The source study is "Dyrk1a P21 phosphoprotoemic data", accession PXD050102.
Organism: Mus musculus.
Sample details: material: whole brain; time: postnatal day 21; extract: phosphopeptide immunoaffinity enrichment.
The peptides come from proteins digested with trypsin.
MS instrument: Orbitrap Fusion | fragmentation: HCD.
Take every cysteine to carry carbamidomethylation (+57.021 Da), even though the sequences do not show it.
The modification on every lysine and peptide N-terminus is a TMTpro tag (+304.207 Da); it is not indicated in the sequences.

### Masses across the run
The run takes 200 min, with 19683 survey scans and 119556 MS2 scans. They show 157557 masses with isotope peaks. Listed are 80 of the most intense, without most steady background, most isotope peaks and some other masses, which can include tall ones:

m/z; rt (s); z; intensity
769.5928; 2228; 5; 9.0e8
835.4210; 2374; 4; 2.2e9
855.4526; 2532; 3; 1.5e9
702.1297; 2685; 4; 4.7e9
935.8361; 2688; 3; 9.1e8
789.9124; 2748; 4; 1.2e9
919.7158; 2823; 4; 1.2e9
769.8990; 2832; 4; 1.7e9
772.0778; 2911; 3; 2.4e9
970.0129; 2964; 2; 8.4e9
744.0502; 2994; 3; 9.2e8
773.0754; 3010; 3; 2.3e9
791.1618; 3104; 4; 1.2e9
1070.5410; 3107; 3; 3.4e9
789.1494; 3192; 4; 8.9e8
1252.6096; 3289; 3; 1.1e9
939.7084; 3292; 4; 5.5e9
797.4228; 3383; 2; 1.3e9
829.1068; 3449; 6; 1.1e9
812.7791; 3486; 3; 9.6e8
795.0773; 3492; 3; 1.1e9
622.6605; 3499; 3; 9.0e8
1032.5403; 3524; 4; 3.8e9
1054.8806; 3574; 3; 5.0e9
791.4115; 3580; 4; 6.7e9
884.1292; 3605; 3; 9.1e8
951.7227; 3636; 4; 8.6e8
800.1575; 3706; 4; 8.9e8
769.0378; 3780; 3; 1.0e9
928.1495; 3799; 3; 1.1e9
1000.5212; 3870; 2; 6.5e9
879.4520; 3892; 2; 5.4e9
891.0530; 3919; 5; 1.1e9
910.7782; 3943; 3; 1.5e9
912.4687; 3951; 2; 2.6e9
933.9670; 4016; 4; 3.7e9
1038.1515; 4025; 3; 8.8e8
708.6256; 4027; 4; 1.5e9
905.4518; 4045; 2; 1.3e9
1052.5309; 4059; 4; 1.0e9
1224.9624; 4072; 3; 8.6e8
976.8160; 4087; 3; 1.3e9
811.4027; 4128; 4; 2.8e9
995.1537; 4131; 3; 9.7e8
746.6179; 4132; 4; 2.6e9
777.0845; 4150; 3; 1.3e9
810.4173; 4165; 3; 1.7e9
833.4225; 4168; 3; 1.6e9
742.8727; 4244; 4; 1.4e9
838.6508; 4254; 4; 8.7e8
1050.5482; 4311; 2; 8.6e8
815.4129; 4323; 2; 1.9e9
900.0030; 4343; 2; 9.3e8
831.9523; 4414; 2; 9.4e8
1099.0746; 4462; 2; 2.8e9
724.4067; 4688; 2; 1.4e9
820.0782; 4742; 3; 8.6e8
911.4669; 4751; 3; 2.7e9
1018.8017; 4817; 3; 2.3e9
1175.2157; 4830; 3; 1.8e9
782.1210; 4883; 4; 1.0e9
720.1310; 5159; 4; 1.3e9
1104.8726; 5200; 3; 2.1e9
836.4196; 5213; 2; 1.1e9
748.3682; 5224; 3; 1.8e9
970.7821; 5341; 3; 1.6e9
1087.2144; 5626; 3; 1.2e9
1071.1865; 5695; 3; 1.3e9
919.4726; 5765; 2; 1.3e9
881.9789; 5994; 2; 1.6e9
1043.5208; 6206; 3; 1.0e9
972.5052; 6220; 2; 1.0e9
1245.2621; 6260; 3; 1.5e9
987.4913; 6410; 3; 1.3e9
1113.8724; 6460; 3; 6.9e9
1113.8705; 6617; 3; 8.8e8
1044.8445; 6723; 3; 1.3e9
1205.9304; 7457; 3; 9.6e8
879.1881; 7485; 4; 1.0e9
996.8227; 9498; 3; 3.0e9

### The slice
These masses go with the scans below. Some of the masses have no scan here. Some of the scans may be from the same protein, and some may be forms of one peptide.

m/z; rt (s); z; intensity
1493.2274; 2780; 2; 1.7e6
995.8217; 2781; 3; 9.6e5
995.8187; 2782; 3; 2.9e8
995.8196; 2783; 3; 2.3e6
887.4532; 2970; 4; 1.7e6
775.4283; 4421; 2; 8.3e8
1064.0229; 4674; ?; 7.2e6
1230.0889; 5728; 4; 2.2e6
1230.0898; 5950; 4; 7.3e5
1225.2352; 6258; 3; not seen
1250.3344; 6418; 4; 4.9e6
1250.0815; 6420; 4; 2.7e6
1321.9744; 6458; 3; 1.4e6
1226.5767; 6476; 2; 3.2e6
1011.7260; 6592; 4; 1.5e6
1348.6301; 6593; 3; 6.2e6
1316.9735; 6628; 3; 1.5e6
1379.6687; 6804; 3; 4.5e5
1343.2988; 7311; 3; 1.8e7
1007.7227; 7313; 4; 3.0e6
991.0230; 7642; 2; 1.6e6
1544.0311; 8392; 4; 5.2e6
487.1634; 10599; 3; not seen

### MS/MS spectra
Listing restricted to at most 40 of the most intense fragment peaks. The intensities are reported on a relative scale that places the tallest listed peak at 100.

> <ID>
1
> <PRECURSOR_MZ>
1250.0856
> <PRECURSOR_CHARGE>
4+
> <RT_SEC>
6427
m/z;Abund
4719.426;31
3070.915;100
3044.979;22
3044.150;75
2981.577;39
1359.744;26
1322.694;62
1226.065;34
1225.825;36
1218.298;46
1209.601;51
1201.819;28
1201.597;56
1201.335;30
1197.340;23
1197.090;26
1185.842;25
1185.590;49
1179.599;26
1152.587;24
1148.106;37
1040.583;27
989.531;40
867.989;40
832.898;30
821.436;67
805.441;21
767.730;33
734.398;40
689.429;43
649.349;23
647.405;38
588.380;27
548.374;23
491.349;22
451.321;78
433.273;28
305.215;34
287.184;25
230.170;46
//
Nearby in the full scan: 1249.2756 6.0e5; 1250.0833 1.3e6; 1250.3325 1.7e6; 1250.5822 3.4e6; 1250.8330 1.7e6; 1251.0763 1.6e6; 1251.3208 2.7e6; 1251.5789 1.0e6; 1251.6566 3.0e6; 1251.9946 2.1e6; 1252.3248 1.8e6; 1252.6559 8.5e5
Assigned peaks:
y1+	451.321
b5+	821.436
b10+	1322.694
b9+	1209.601
y3+	689.429
b7+	989.531
b4+	734.398
tag ion	305.215
y12-H3PO4++	832.898
b1+	433.273
b14++	1040.583
y2+	588.380
y7+	1179.599
b8+	1152.587
Candidates, best first:
* QATESPAYGIPLKDGS[Phospho]EQTDEEAEGPFS[Phospho]DDEM[Oxidation]VTHK - uncertain, 55%
* QATESPAYGIPLKDGSEQT[Phospho]DEEAEGPFS[Phospho]DDEM[Oxidation]VTHK - outside chance, 30%
These differ only in where the modification sits.

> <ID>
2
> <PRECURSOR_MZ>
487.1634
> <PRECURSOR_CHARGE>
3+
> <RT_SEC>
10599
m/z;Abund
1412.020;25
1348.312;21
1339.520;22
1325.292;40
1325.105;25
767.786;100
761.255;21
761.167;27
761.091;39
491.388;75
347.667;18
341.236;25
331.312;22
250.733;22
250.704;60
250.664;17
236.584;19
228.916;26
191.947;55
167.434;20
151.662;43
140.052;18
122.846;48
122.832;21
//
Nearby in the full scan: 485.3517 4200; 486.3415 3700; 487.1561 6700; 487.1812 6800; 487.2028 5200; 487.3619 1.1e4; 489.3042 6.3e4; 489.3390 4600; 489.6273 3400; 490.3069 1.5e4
Assigned peaks: no ion series assigned
Candidates, best first: no confident match

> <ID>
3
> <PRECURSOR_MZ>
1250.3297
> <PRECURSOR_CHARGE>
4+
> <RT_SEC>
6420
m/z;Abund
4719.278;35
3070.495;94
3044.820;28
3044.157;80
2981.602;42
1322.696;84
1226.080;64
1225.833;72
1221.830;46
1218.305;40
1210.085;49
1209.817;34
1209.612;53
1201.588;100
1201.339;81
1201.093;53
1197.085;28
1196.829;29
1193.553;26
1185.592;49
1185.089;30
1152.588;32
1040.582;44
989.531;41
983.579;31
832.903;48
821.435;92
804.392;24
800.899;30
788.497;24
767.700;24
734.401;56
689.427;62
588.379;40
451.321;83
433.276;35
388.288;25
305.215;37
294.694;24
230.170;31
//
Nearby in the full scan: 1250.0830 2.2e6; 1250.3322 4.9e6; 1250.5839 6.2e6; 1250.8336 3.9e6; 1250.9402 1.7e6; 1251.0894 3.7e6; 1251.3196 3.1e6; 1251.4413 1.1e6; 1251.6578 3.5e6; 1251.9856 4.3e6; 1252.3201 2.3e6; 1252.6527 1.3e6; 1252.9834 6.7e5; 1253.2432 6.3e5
Assigned peaks:
b5+	821.435
b10+	1322.696
y1+	451.321
y3+	689.427
b4+	734.401
b9+	1209.612
y12-H3PO4++	832.903
b14++	1040.582
b7+	989.531
y2+	588.379
tag ion	305.215
b1+	433.276
b8+	1152.588
y4+	788.497
y2++	294.694
Candidates, best first:
* QATESPAYGIPLKDGS[Phospho]EQTDEEAEGPFS[Phospho]DDEM[Oxidation]VTHK at M+1 - uncertain, 55%
* QATESPAYGIPLKDGSEQT[Phospho]DEEAEGPFS[Phospho]DDEM[Oxidation]VTHK at M+1 - outside chance, 30%
These differ only in where the modification sits.

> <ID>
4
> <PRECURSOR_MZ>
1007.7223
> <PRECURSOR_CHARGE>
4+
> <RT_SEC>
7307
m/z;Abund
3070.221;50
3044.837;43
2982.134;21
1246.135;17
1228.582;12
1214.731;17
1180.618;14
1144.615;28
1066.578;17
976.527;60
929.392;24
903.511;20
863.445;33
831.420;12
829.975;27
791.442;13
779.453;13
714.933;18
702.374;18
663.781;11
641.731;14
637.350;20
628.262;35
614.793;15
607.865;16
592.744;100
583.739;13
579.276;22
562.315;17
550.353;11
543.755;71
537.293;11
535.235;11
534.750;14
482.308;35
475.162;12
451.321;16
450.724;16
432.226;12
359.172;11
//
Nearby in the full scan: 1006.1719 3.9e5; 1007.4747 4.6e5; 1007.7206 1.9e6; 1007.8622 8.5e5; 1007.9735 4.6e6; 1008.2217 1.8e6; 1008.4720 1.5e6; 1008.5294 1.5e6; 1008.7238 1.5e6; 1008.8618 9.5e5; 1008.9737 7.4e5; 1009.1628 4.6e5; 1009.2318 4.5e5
Assigned peaks:
y9++	829.975
b6+	929.392
y10++	903.511
b5-H3PO4+	702.374
y7++	714.933
y13++	1066.578
b3+	562.315
y5+	1214.731
y16++	1246.135
y1+	451.321
y5++	607.865
y15++	1180.618
y8++	779.453
b6-H3PO4+	831.420
int. MNND	475.162
y4++	550.353
int. PNF	359.172
Candidates, best first:
* GAES[Phospho]AES[Phospho]ADAAIMNNDPNFTETIDESKK - probable, 90%

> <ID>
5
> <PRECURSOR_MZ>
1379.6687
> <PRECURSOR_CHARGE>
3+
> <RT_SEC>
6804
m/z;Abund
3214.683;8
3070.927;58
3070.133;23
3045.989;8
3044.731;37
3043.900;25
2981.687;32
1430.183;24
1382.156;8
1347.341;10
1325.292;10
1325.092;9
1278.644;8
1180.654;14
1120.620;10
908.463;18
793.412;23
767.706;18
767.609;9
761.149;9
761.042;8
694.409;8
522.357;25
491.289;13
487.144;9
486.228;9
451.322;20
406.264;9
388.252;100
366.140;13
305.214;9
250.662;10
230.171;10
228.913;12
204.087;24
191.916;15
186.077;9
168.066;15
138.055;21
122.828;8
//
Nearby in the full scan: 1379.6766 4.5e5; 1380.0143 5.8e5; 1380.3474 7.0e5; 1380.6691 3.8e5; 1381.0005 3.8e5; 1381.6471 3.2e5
Assigned peaks:
y2+	522.357
y24++	1430.183
b4+	793.412
y1+	451.322
b5+	908.463
b8-H3PO4+	1180.654
y8+	1120.620
tag ion	305.214
b1+	486.228
y4+	694.409
b8+	1278.644
Candidates, best first:
* T[Phospho]PPLDELQPPPYQDDSGSPHLSCTPSEIGDAK - probable, 90%

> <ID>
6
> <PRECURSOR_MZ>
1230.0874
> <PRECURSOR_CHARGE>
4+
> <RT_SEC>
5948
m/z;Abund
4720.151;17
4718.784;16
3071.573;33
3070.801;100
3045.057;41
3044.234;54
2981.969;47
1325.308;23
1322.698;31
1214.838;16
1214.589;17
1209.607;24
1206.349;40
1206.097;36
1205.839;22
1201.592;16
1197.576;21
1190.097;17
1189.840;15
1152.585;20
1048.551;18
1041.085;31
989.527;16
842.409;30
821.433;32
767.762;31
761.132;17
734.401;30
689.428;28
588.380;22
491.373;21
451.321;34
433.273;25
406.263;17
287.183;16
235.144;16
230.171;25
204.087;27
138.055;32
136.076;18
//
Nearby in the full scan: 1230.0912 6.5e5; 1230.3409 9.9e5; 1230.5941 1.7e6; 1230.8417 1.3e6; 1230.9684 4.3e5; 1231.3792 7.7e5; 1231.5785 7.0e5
Assigned peaks:
y1+	451.321
b5+	821.433
b10+	1322.698
b4+	734.401
y3+	689.428
b1+	433.273
b9+	1209.607
y2+	588.380
b8+	1152.585
imm Y	136.076
b7+	989.527
Candidates, best first:
* QATESPAYGIPLKDGSEQTDEEAEGPFS[Phospho]DDEM[Oxidation]VTHK - uncertain, 40%
* QATESPAYGIPLKDGS[Phospho]EQTDEEAEGPFSDDEM[Oxidation]VTHK - outside chance, 35%
* QATESPAYGIPLKDGSEQT[Phospho]DEEAEGPFSDDEM[Oxidation]VTHK - outside chance, 15%
These differ only in where the modification sits.

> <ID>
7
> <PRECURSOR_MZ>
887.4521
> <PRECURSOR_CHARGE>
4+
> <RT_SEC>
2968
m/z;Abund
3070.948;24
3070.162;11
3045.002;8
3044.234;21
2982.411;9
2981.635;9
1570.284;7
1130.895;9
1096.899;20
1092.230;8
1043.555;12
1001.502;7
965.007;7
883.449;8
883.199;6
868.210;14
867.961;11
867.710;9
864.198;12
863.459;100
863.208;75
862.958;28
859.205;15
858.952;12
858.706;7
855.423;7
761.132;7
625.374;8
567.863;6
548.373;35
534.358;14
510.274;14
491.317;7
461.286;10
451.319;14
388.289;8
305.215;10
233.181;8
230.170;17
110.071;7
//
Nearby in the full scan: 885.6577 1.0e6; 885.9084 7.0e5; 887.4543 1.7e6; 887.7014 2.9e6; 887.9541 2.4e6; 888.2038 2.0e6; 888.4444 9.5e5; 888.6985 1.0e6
Assigned peaks:
precursor-H3PO4++++ iso2	863.459
precursor-H3PO4++++ iso1	863.208
precursor-H3PO4++++	862.958
y1+	451.319
tag ion	305.215
precursor-NH3++++ iso1	883.449
b7++	625.374
y12++	1001.502
precursor-NH3++++	883.199
b6++	567.863
Candidates, best first:
* SKPAAADS[Phospho]EGEEEEEDTAKEK - uncertain, 50%
* SKPAAADSEGEEEEEDT[Phospho]AKEK - outside chance, 5%
These differ only in where the modification sits.

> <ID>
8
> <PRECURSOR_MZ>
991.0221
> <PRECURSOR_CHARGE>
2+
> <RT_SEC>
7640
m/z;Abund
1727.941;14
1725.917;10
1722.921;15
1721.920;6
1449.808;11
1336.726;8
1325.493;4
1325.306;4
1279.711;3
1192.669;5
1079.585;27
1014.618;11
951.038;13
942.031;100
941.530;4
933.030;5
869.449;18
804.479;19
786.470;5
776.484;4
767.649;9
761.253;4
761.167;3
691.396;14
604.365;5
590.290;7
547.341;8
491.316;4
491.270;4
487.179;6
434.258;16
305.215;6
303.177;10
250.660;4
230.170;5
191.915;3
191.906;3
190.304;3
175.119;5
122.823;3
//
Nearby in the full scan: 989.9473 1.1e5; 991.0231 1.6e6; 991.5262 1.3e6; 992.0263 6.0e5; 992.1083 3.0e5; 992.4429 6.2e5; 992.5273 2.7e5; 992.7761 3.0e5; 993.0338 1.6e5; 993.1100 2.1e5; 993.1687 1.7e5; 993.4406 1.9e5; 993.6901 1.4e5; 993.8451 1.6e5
Assigned peaks:
precursor-H3PO4++	942.031
y10-H3PO4+	1079.585
b5+	804.479
y8-H3PO4+	869.449
b1+	434.258
b4+	691.396
b7+	1014.618
y14-H3PO4+	1449.808
y2+	303.177
b2+	547.341
y13-H3PO4+	1336.726
y5+	590.290
tag ion	305.215
b3+	604.365
y1+	175.119
b5-H2O+	786.470
y11-H3PO4+	1192.669
a5+	776.484
y12-H3PO4+	1279.711
Candidates, best first:
* ELGSLPLPLS[Phospho]ASEQR - probable, 95%

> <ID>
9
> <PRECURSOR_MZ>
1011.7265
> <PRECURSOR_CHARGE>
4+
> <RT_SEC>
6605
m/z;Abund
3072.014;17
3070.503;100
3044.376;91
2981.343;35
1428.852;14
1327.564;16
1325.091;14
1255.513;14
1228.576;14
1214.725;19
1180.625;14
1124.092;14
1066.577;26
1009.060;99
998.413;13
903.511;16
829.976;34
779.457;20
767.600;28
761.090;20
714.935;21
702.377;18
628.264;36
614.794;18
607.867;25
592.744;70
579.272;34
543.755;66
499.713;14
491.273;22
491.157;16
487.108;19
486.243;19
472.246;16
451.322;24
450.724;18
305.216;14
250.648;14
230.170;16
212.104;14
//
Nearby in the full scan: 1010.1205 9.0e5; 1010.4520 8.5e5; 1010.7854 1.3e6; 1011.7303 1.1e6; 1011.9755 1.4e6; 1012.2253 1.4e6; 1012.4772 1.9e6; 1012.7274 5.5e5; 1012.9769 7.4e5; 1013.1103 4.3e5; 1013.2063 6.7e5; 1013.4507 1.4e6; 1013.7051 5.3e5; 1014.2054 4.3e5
Relative to scan 4, this peptide measures about 16.02 Da heavier. The peaks in common include that scan's y5+, y5++, y7++, y8++, y9++, y10++, y13++ and y15++.
Assigned peaks:
y12++	1009.060
y9++	829.976
y13++	1066.577
y5++	607.867
y1+	451.322
y7++	714.935
y8++	779.457
y5+	1214.725
b5-H3PO4+	702.377
int. M[Oxidation]NND	491.157
y10++	903.511
y15++	1180.625
tag ion	305.216
b10-H3PO4+	1255.513
y7+	1428.852
b7-H3PO4+	998.413
Candidates, best first:
* GAES[Phospho]AES[Phospho]ADAAIM[Oxidation]NNDPNFTETIDESKK - probable, 90%

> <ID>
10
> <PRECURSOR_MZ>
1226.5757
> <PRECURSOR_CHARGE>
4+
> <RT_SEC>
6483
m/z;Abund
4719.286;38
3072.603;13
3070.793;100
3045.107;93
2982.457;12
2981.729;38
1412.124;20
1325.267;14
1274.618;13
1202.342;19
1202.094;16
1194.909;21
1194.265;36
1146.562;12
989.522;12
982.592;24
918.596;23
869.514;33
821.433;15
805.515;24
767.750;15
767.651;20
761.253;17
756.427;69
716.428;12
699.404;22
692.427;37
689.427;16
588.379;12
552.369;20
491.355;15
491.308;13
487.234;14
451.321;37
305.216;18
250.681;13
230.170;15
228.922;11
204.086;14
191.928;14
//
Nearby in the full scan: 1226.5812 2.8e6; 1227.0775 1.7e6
Assigned peaks:
y1+	451.321
tag ion	305.216
y3+	689.427
b5+	821.433
b7+	989.522
y2+	588.379
Candidates, best first:
* QATESPAY[Phospho]GIPLKDGSEQTDEEAEGPFSDDEMVTHK at M+2 - outside chance, 35%
* QATESPAYGIPLKDGSEQTDEEAEGPFS[Phospho]DDEMVTHK at M+2 - outside chance, 10%
* QATESPAYGIPLKDGS[Phospho]EQTDEEAEGPFSDDEMVTHK at M+2 - outside chance, 10%
These differ only in where the modification sits.

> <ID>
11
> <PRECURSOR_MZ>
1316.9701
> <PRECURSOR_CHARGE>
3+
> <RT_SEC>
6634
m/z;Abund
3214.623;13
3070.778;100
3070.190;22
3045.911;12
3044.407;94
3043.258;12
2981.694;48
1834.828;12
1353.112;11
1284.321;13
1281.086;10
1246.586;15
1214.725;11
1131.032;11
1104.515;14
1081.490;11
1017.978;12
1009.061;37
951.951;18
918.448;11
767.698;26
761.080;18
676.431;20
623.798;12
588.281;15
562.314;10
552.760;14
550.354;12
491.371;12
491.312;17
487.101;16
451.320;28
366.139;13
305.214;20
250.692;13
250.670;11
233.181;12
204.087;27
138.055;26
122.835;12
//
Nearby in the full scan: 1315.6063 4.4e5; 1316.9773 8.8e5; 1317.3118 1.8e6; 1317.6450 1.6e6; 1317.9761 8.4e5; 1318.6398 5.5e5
Assigned peaks:
y12++	1009.061
y1+	451.320
tag ion	305.214
b11-H3PO4+	1246.586
b9-H3PO4+	1104.515
precursor-H3PO4+++	1284.321
b16-H3PO4+	1834.828
y4++	550.354
y5+	1214.725
b7-H3PO4+	918.448
b3+	562.314
Candidates, best first:
* GAESAES[Phospho]ADAAIMN[Deamidated]NDPNFTETIDESKK - outside chance, 25%
* GAESAES[Phospho]ADAAIMNN[Deamidated]DPNFTETIDESKK - outside chance, 25%
* GAES[Phospho]AESADAAIMNNDPNFTETIDESKK at M+1 - outside chance, 20%
* GAESAES[Phospho]ADAAIMNNDPNFTETIDESKK at M+1 - outside chance, 15%

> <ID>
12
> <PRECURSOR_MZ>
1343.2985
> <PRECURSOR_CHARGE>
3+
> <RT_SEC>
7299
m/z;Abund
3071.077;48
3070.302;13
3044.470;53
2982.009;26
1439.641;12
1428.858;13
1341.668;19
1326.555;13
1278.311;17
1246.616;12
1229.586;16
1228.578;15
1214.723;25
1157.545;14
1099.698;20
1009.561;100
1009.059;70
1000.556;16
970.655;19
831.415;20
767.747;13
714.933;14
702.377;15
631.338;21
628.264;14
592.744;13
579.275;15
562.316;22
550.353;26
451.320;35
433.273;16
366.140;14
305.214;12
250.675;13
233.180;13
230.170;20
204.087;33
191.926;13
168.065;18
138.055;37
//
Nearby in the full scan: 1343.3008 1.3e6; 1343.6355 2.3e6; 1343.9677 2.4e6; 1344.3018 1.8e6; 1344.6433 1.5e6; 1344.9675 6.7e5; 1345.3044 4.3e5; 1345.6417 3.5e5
Same neutral mass as scan 4, at another charge and at about the same time. The peaks in common include that scan's b3+, y1+, y4++, y5+ and y7++.
Assigned peaks:
y12++ iso1	1009.561
y12++	1009.059
y1+	451.320
y4++	550.353
y5+	1214.723
b3+	562.316
b4-H3PO4+	631.338
b6-H3PO4+	831.415
y4+	1099.698
y3+	970.655
b2+	433.273
b5-H3PO4+	702.377
y7++	714.933
y7+	1428.858
b11-H3PO4+	1326.555
tag ion	305.214
b12-H3PO4+	1439.641
Candidates, best first:
* GAES[Phospho]AES[Phospho]ADAAIMNNDPNFTETIDESKK - probable, 90%

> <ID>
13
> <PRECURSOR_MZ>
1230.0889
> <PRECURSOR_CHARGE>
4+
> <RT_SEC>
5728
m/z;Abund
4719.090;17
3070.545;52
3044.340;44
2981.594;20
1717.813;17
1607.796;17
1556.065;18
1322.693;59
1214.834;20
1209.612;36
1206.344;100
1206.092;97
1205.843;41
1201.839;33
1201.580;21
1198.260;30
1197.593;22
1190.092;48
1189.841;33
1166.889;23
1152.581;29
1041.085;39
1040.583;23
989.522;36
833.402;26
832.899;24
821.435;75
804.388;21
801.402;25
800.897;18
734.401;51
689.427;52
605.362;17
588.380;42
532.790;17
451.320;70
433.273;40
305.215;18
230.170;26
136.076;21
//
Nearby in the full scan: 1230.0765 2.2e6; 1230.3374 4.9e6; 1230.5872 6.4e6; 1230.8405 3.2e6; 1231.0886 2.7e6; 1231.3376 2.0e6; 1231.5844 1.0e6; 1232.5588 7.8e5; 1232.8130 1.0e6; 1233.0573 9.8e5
Assigned peaks:
b5+	821.435
y1+	451.320
b10+	1322.693
y3+	689.427
b4+	734.401
y2+	588.380
b1+	433.273
b14++ iso1	1041.085
b7+	989.522
b9+	1209.612
b8+	1152.581
y12-H3PO4++ iso1	833.402
y12-H3PO4++	832.899
b14++	1040.583
imm Y	136.076
y11-H3PO4++	804.388
tag ion	305.215
b3+	605.362
y6++	532.790
Candidates, best first:
* QATESPAYGIPLKDGSEQTDEEAEGPFS[Phospho]DDEM[Oxidation]VTHK - probable, 90%

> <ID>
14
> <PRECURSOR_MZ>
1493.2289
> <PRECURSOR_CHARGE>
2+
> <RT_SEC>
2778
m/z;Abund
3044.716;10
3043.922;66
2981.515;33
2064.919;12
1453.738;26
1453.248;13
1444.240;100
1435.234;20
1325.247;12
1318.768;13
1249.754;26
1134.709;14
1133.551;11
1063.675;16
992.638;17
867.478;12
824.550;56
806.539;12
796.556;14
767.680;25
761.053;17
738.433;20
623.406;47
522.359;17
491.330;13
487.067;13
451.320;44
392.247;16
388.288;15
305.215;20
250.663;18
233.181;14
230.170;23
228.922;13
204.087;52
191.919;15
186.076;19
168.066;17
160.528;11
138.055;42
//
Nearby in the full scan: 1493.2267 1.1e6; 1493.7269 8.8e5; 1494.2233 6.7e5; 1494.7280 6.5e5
Assigned peaks:
precursor-H3PO4++	1444.240
b2+	824.550
y3+	623.406
y1+	451.320
b7+	1249.754
y4+	738.433
tag ion	305.215
b4+	992.638
y2+	522.359
b1+	392.247
b5+	1063.675
b6+	1134.709
a2+	796.556
b8-H3PO4+	1318.768
y5+	867.478
b2-H2O+	806.539
Candidates, best first:
* SKPAAADS[Phospho]EGEEEEEDTAK - secure, 99%

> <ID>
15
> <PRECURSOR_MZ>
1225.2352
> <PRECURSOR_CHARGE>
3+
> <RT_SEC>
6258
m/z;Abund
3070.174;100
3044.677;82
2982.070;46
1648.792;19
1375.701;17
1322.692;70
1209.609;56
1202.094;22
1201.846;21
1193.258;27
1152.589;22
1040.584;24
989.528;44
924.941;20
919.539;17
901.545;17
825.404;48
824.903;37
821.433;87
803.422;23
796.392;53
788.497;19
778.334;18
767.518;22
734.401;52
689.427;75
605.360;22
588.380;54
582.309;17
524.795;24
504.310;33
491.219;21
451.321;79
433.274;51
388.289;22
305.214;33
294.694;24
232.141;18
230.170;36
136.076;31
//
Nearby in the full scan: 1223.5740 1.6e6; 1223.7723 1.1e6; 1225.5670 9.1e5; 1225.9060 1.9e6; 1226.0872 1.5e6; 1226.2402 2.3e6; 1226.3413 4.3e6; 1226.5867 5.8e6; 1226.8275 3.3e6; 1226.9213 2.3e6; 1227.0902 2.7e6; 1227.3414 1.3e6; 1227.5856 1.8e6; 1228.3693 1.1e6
Compared with scan 13, this peptide measures about 1243.64 Da lighter. Shared peaks include that scan's y1+, y2+ and y3+.
Assigned peaks:
y1+	451.321
y3+	689.427
y2+	588.380
y11-H3PO4++	796.392
y12-H3PO4++ iso1	825.404
y12-H3PO4++	824.903
tag ion	305.214
y2++	294.694
y6++	524.795
y14-H3PO4++	924.941
y4+	788.497
y12-H3PO4+	1648.792
y5+	919.539
y7++	582.309
Candidates, best first:
* KDGSEQTDEEAEGPFS[Phospho]DDEMVTHK - probable, 90%

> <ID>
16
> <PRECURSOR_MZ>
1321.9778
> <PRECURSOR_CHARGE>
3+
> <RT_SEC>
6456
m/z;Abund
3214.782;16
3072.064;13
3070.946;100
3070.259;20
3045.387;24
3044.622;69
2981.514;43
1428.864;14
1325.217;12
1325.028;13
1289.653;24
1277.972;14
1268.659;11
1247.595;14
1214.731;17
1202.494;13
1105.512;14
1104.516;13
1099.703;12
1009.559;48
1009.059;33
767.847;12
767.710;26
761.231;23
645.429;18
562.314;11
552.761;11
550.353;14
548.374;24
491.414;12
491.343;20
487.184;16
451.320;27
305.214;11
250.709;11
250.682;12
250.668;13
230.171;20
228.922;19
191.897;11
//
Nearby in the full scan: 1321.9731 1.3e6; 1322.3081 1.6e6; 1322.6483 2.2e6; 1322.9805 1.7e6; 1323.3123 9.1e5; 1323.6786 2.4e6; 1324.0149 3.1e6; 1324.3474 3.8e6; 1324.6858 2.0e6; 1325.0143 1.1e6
Against scan 9, the neutral mass is about 79.97 Da lighter. The peaks in common include that scan's y1+, y5+, y7+ and y12++.
Assigned peaks:
y12++ iso1	1009.559
y12++	1009.059
y1+	451.320
y5+	1214.731
b9-H3PO4+ iso1	1105.512
y7+	1428.864
y4++	550.353
b9-H3PO4+	1104.516
b9+	1202.494
y4+	1099.703
b3+	562.314
tag ion	305.214
Candidates, best first:
* GAES[Phospho]AESADAAIM[Oxidation]NNDPNFTETIDESKK - uncertain, 55%
* GAESAES[Phospho]ADAAIM[Oxidation]NNDPNFTETIDESKK - outside chance, 35%
These differ only in where the modification sits.

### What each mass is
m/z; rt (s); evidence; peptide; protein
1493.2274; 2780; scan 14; SKPAAADS[Phospho]EGEEEEEDTAK; Abcf1
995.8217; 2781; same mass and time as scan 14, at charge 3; SKPAAADS[Phospho]EGEEEEEDTAK; Abcf1
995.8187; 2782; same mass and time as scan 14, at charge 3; SKPAAADS[Phospho]EGEEEEEDTAK; Abcf1
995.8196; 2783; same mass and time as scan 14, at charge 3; SKPAAADS[Phospho]EGEEEEEDTAK; Abcf1
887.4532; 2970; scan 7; SKPAAADS[Phospho]EGEEEEEDTAKEK (uncertain); Abcf1, if the peptide is right
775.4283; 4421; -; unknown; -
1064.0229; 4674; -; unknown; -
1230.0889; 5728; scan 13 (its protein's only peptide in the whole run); QATESPAYGIPLKDGSEQTDEEAEGPFS[Phospho]DDEM[Oxidation]VTHK; Reep3 (rests on one peptide)
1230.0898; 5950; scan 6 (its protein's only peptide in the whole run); QATESPAYGIPLKDGSEQTDEEAEGPFS[Phospho]DDEM[Oxidation]VTHK (site uncertain); Reep3 (rests on one peptide)
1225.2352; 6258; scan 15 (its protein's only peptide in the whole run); KDGSEQTDEEAEGPFS[Phospho]DDEMVTHK; Reep3 (rests on one peptide)
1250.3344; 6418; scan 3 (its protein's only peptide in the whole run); QATESPAYGIPLKDGS[Phospho]EQTDEEAEGPFS[Phospho]DDEM[Oxidation]VTHK at M+1 (site uncertain); Reep3 (rests on one peptide)
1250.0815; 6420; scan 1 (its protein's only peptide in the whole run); QATESPAYGIPLKDGS[Phospho]EQTDEEAEGPFS[Phospho]DDEM[Oxidation]VTHK (site uncertain); Reep3 (rests on one peptide)
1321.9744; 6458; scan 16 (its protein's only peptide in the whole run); GAES[Phospho]AESADAAIM[Oxidation]NNDPNFTETIDESKK (site uncertain); Cntnap2 (rests on one peptide)
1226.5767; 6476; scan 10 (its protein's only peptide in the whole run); QATESPAY[Phospho]GIPLKDGSEQTDEEAEGPFSDDEMVTHK at M+2 (only a guess); Reep3, if the peptide is right (rests on one peptide)
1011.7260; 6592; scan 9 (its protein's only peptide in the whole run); GAES[Phospho]AES[Phospho]ADAAIM[Oxidation]NNDPNFTETIDESKK; Cntnap2 (rests on one peptide)
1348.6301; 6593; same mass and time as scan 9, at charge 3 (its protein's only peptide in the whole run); GAES[Phospho]AES[Phospho]ADAAIM[Oxidation]NNDPNFTETIDESKK; Cntnap2 (rests on one peptide)
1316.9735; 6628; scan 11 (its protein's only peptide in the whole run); GAESAES[Phospho]ADAAIMN[Deamidated]NDPNFTETIDESKK (modification uncertain); Cntnap2 (rests on one peptide)
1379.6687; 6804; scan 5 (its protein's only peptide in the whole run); T[Phospho]PPLDELQPPPYQDDSGSPHLSCTPSEIGDAK; Syt14 (rests on one peptide)
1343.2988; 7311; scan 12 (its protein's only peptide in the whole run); GAES[Phospho]AES[Phospho]ADAAIMNNDPNFTETIDESKK; Cntnap2 (rests on one peptide)
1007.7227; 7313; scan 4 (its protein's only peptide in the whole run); GAES[Phospho]AES[Phospho]ADAAIMNNDPNFTETIDESKK; Cntnap2 (rests on one peptide)
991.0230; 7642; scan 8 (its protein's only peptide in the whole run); ELGSLPLPLS[Phospho]ASEQR; Stx12 (rests on one peptide)
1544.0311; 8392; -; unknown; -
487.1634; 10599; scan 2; unknown; -

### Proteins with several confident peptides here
- Scans 1, 3, 6, 13 and 15: 2 peptides of Receptor expression-enhancing protein 3 (Reep3, Q99KK1). These scans cover residues 182-217 of its 254 residues. Scan 10 may belong here too.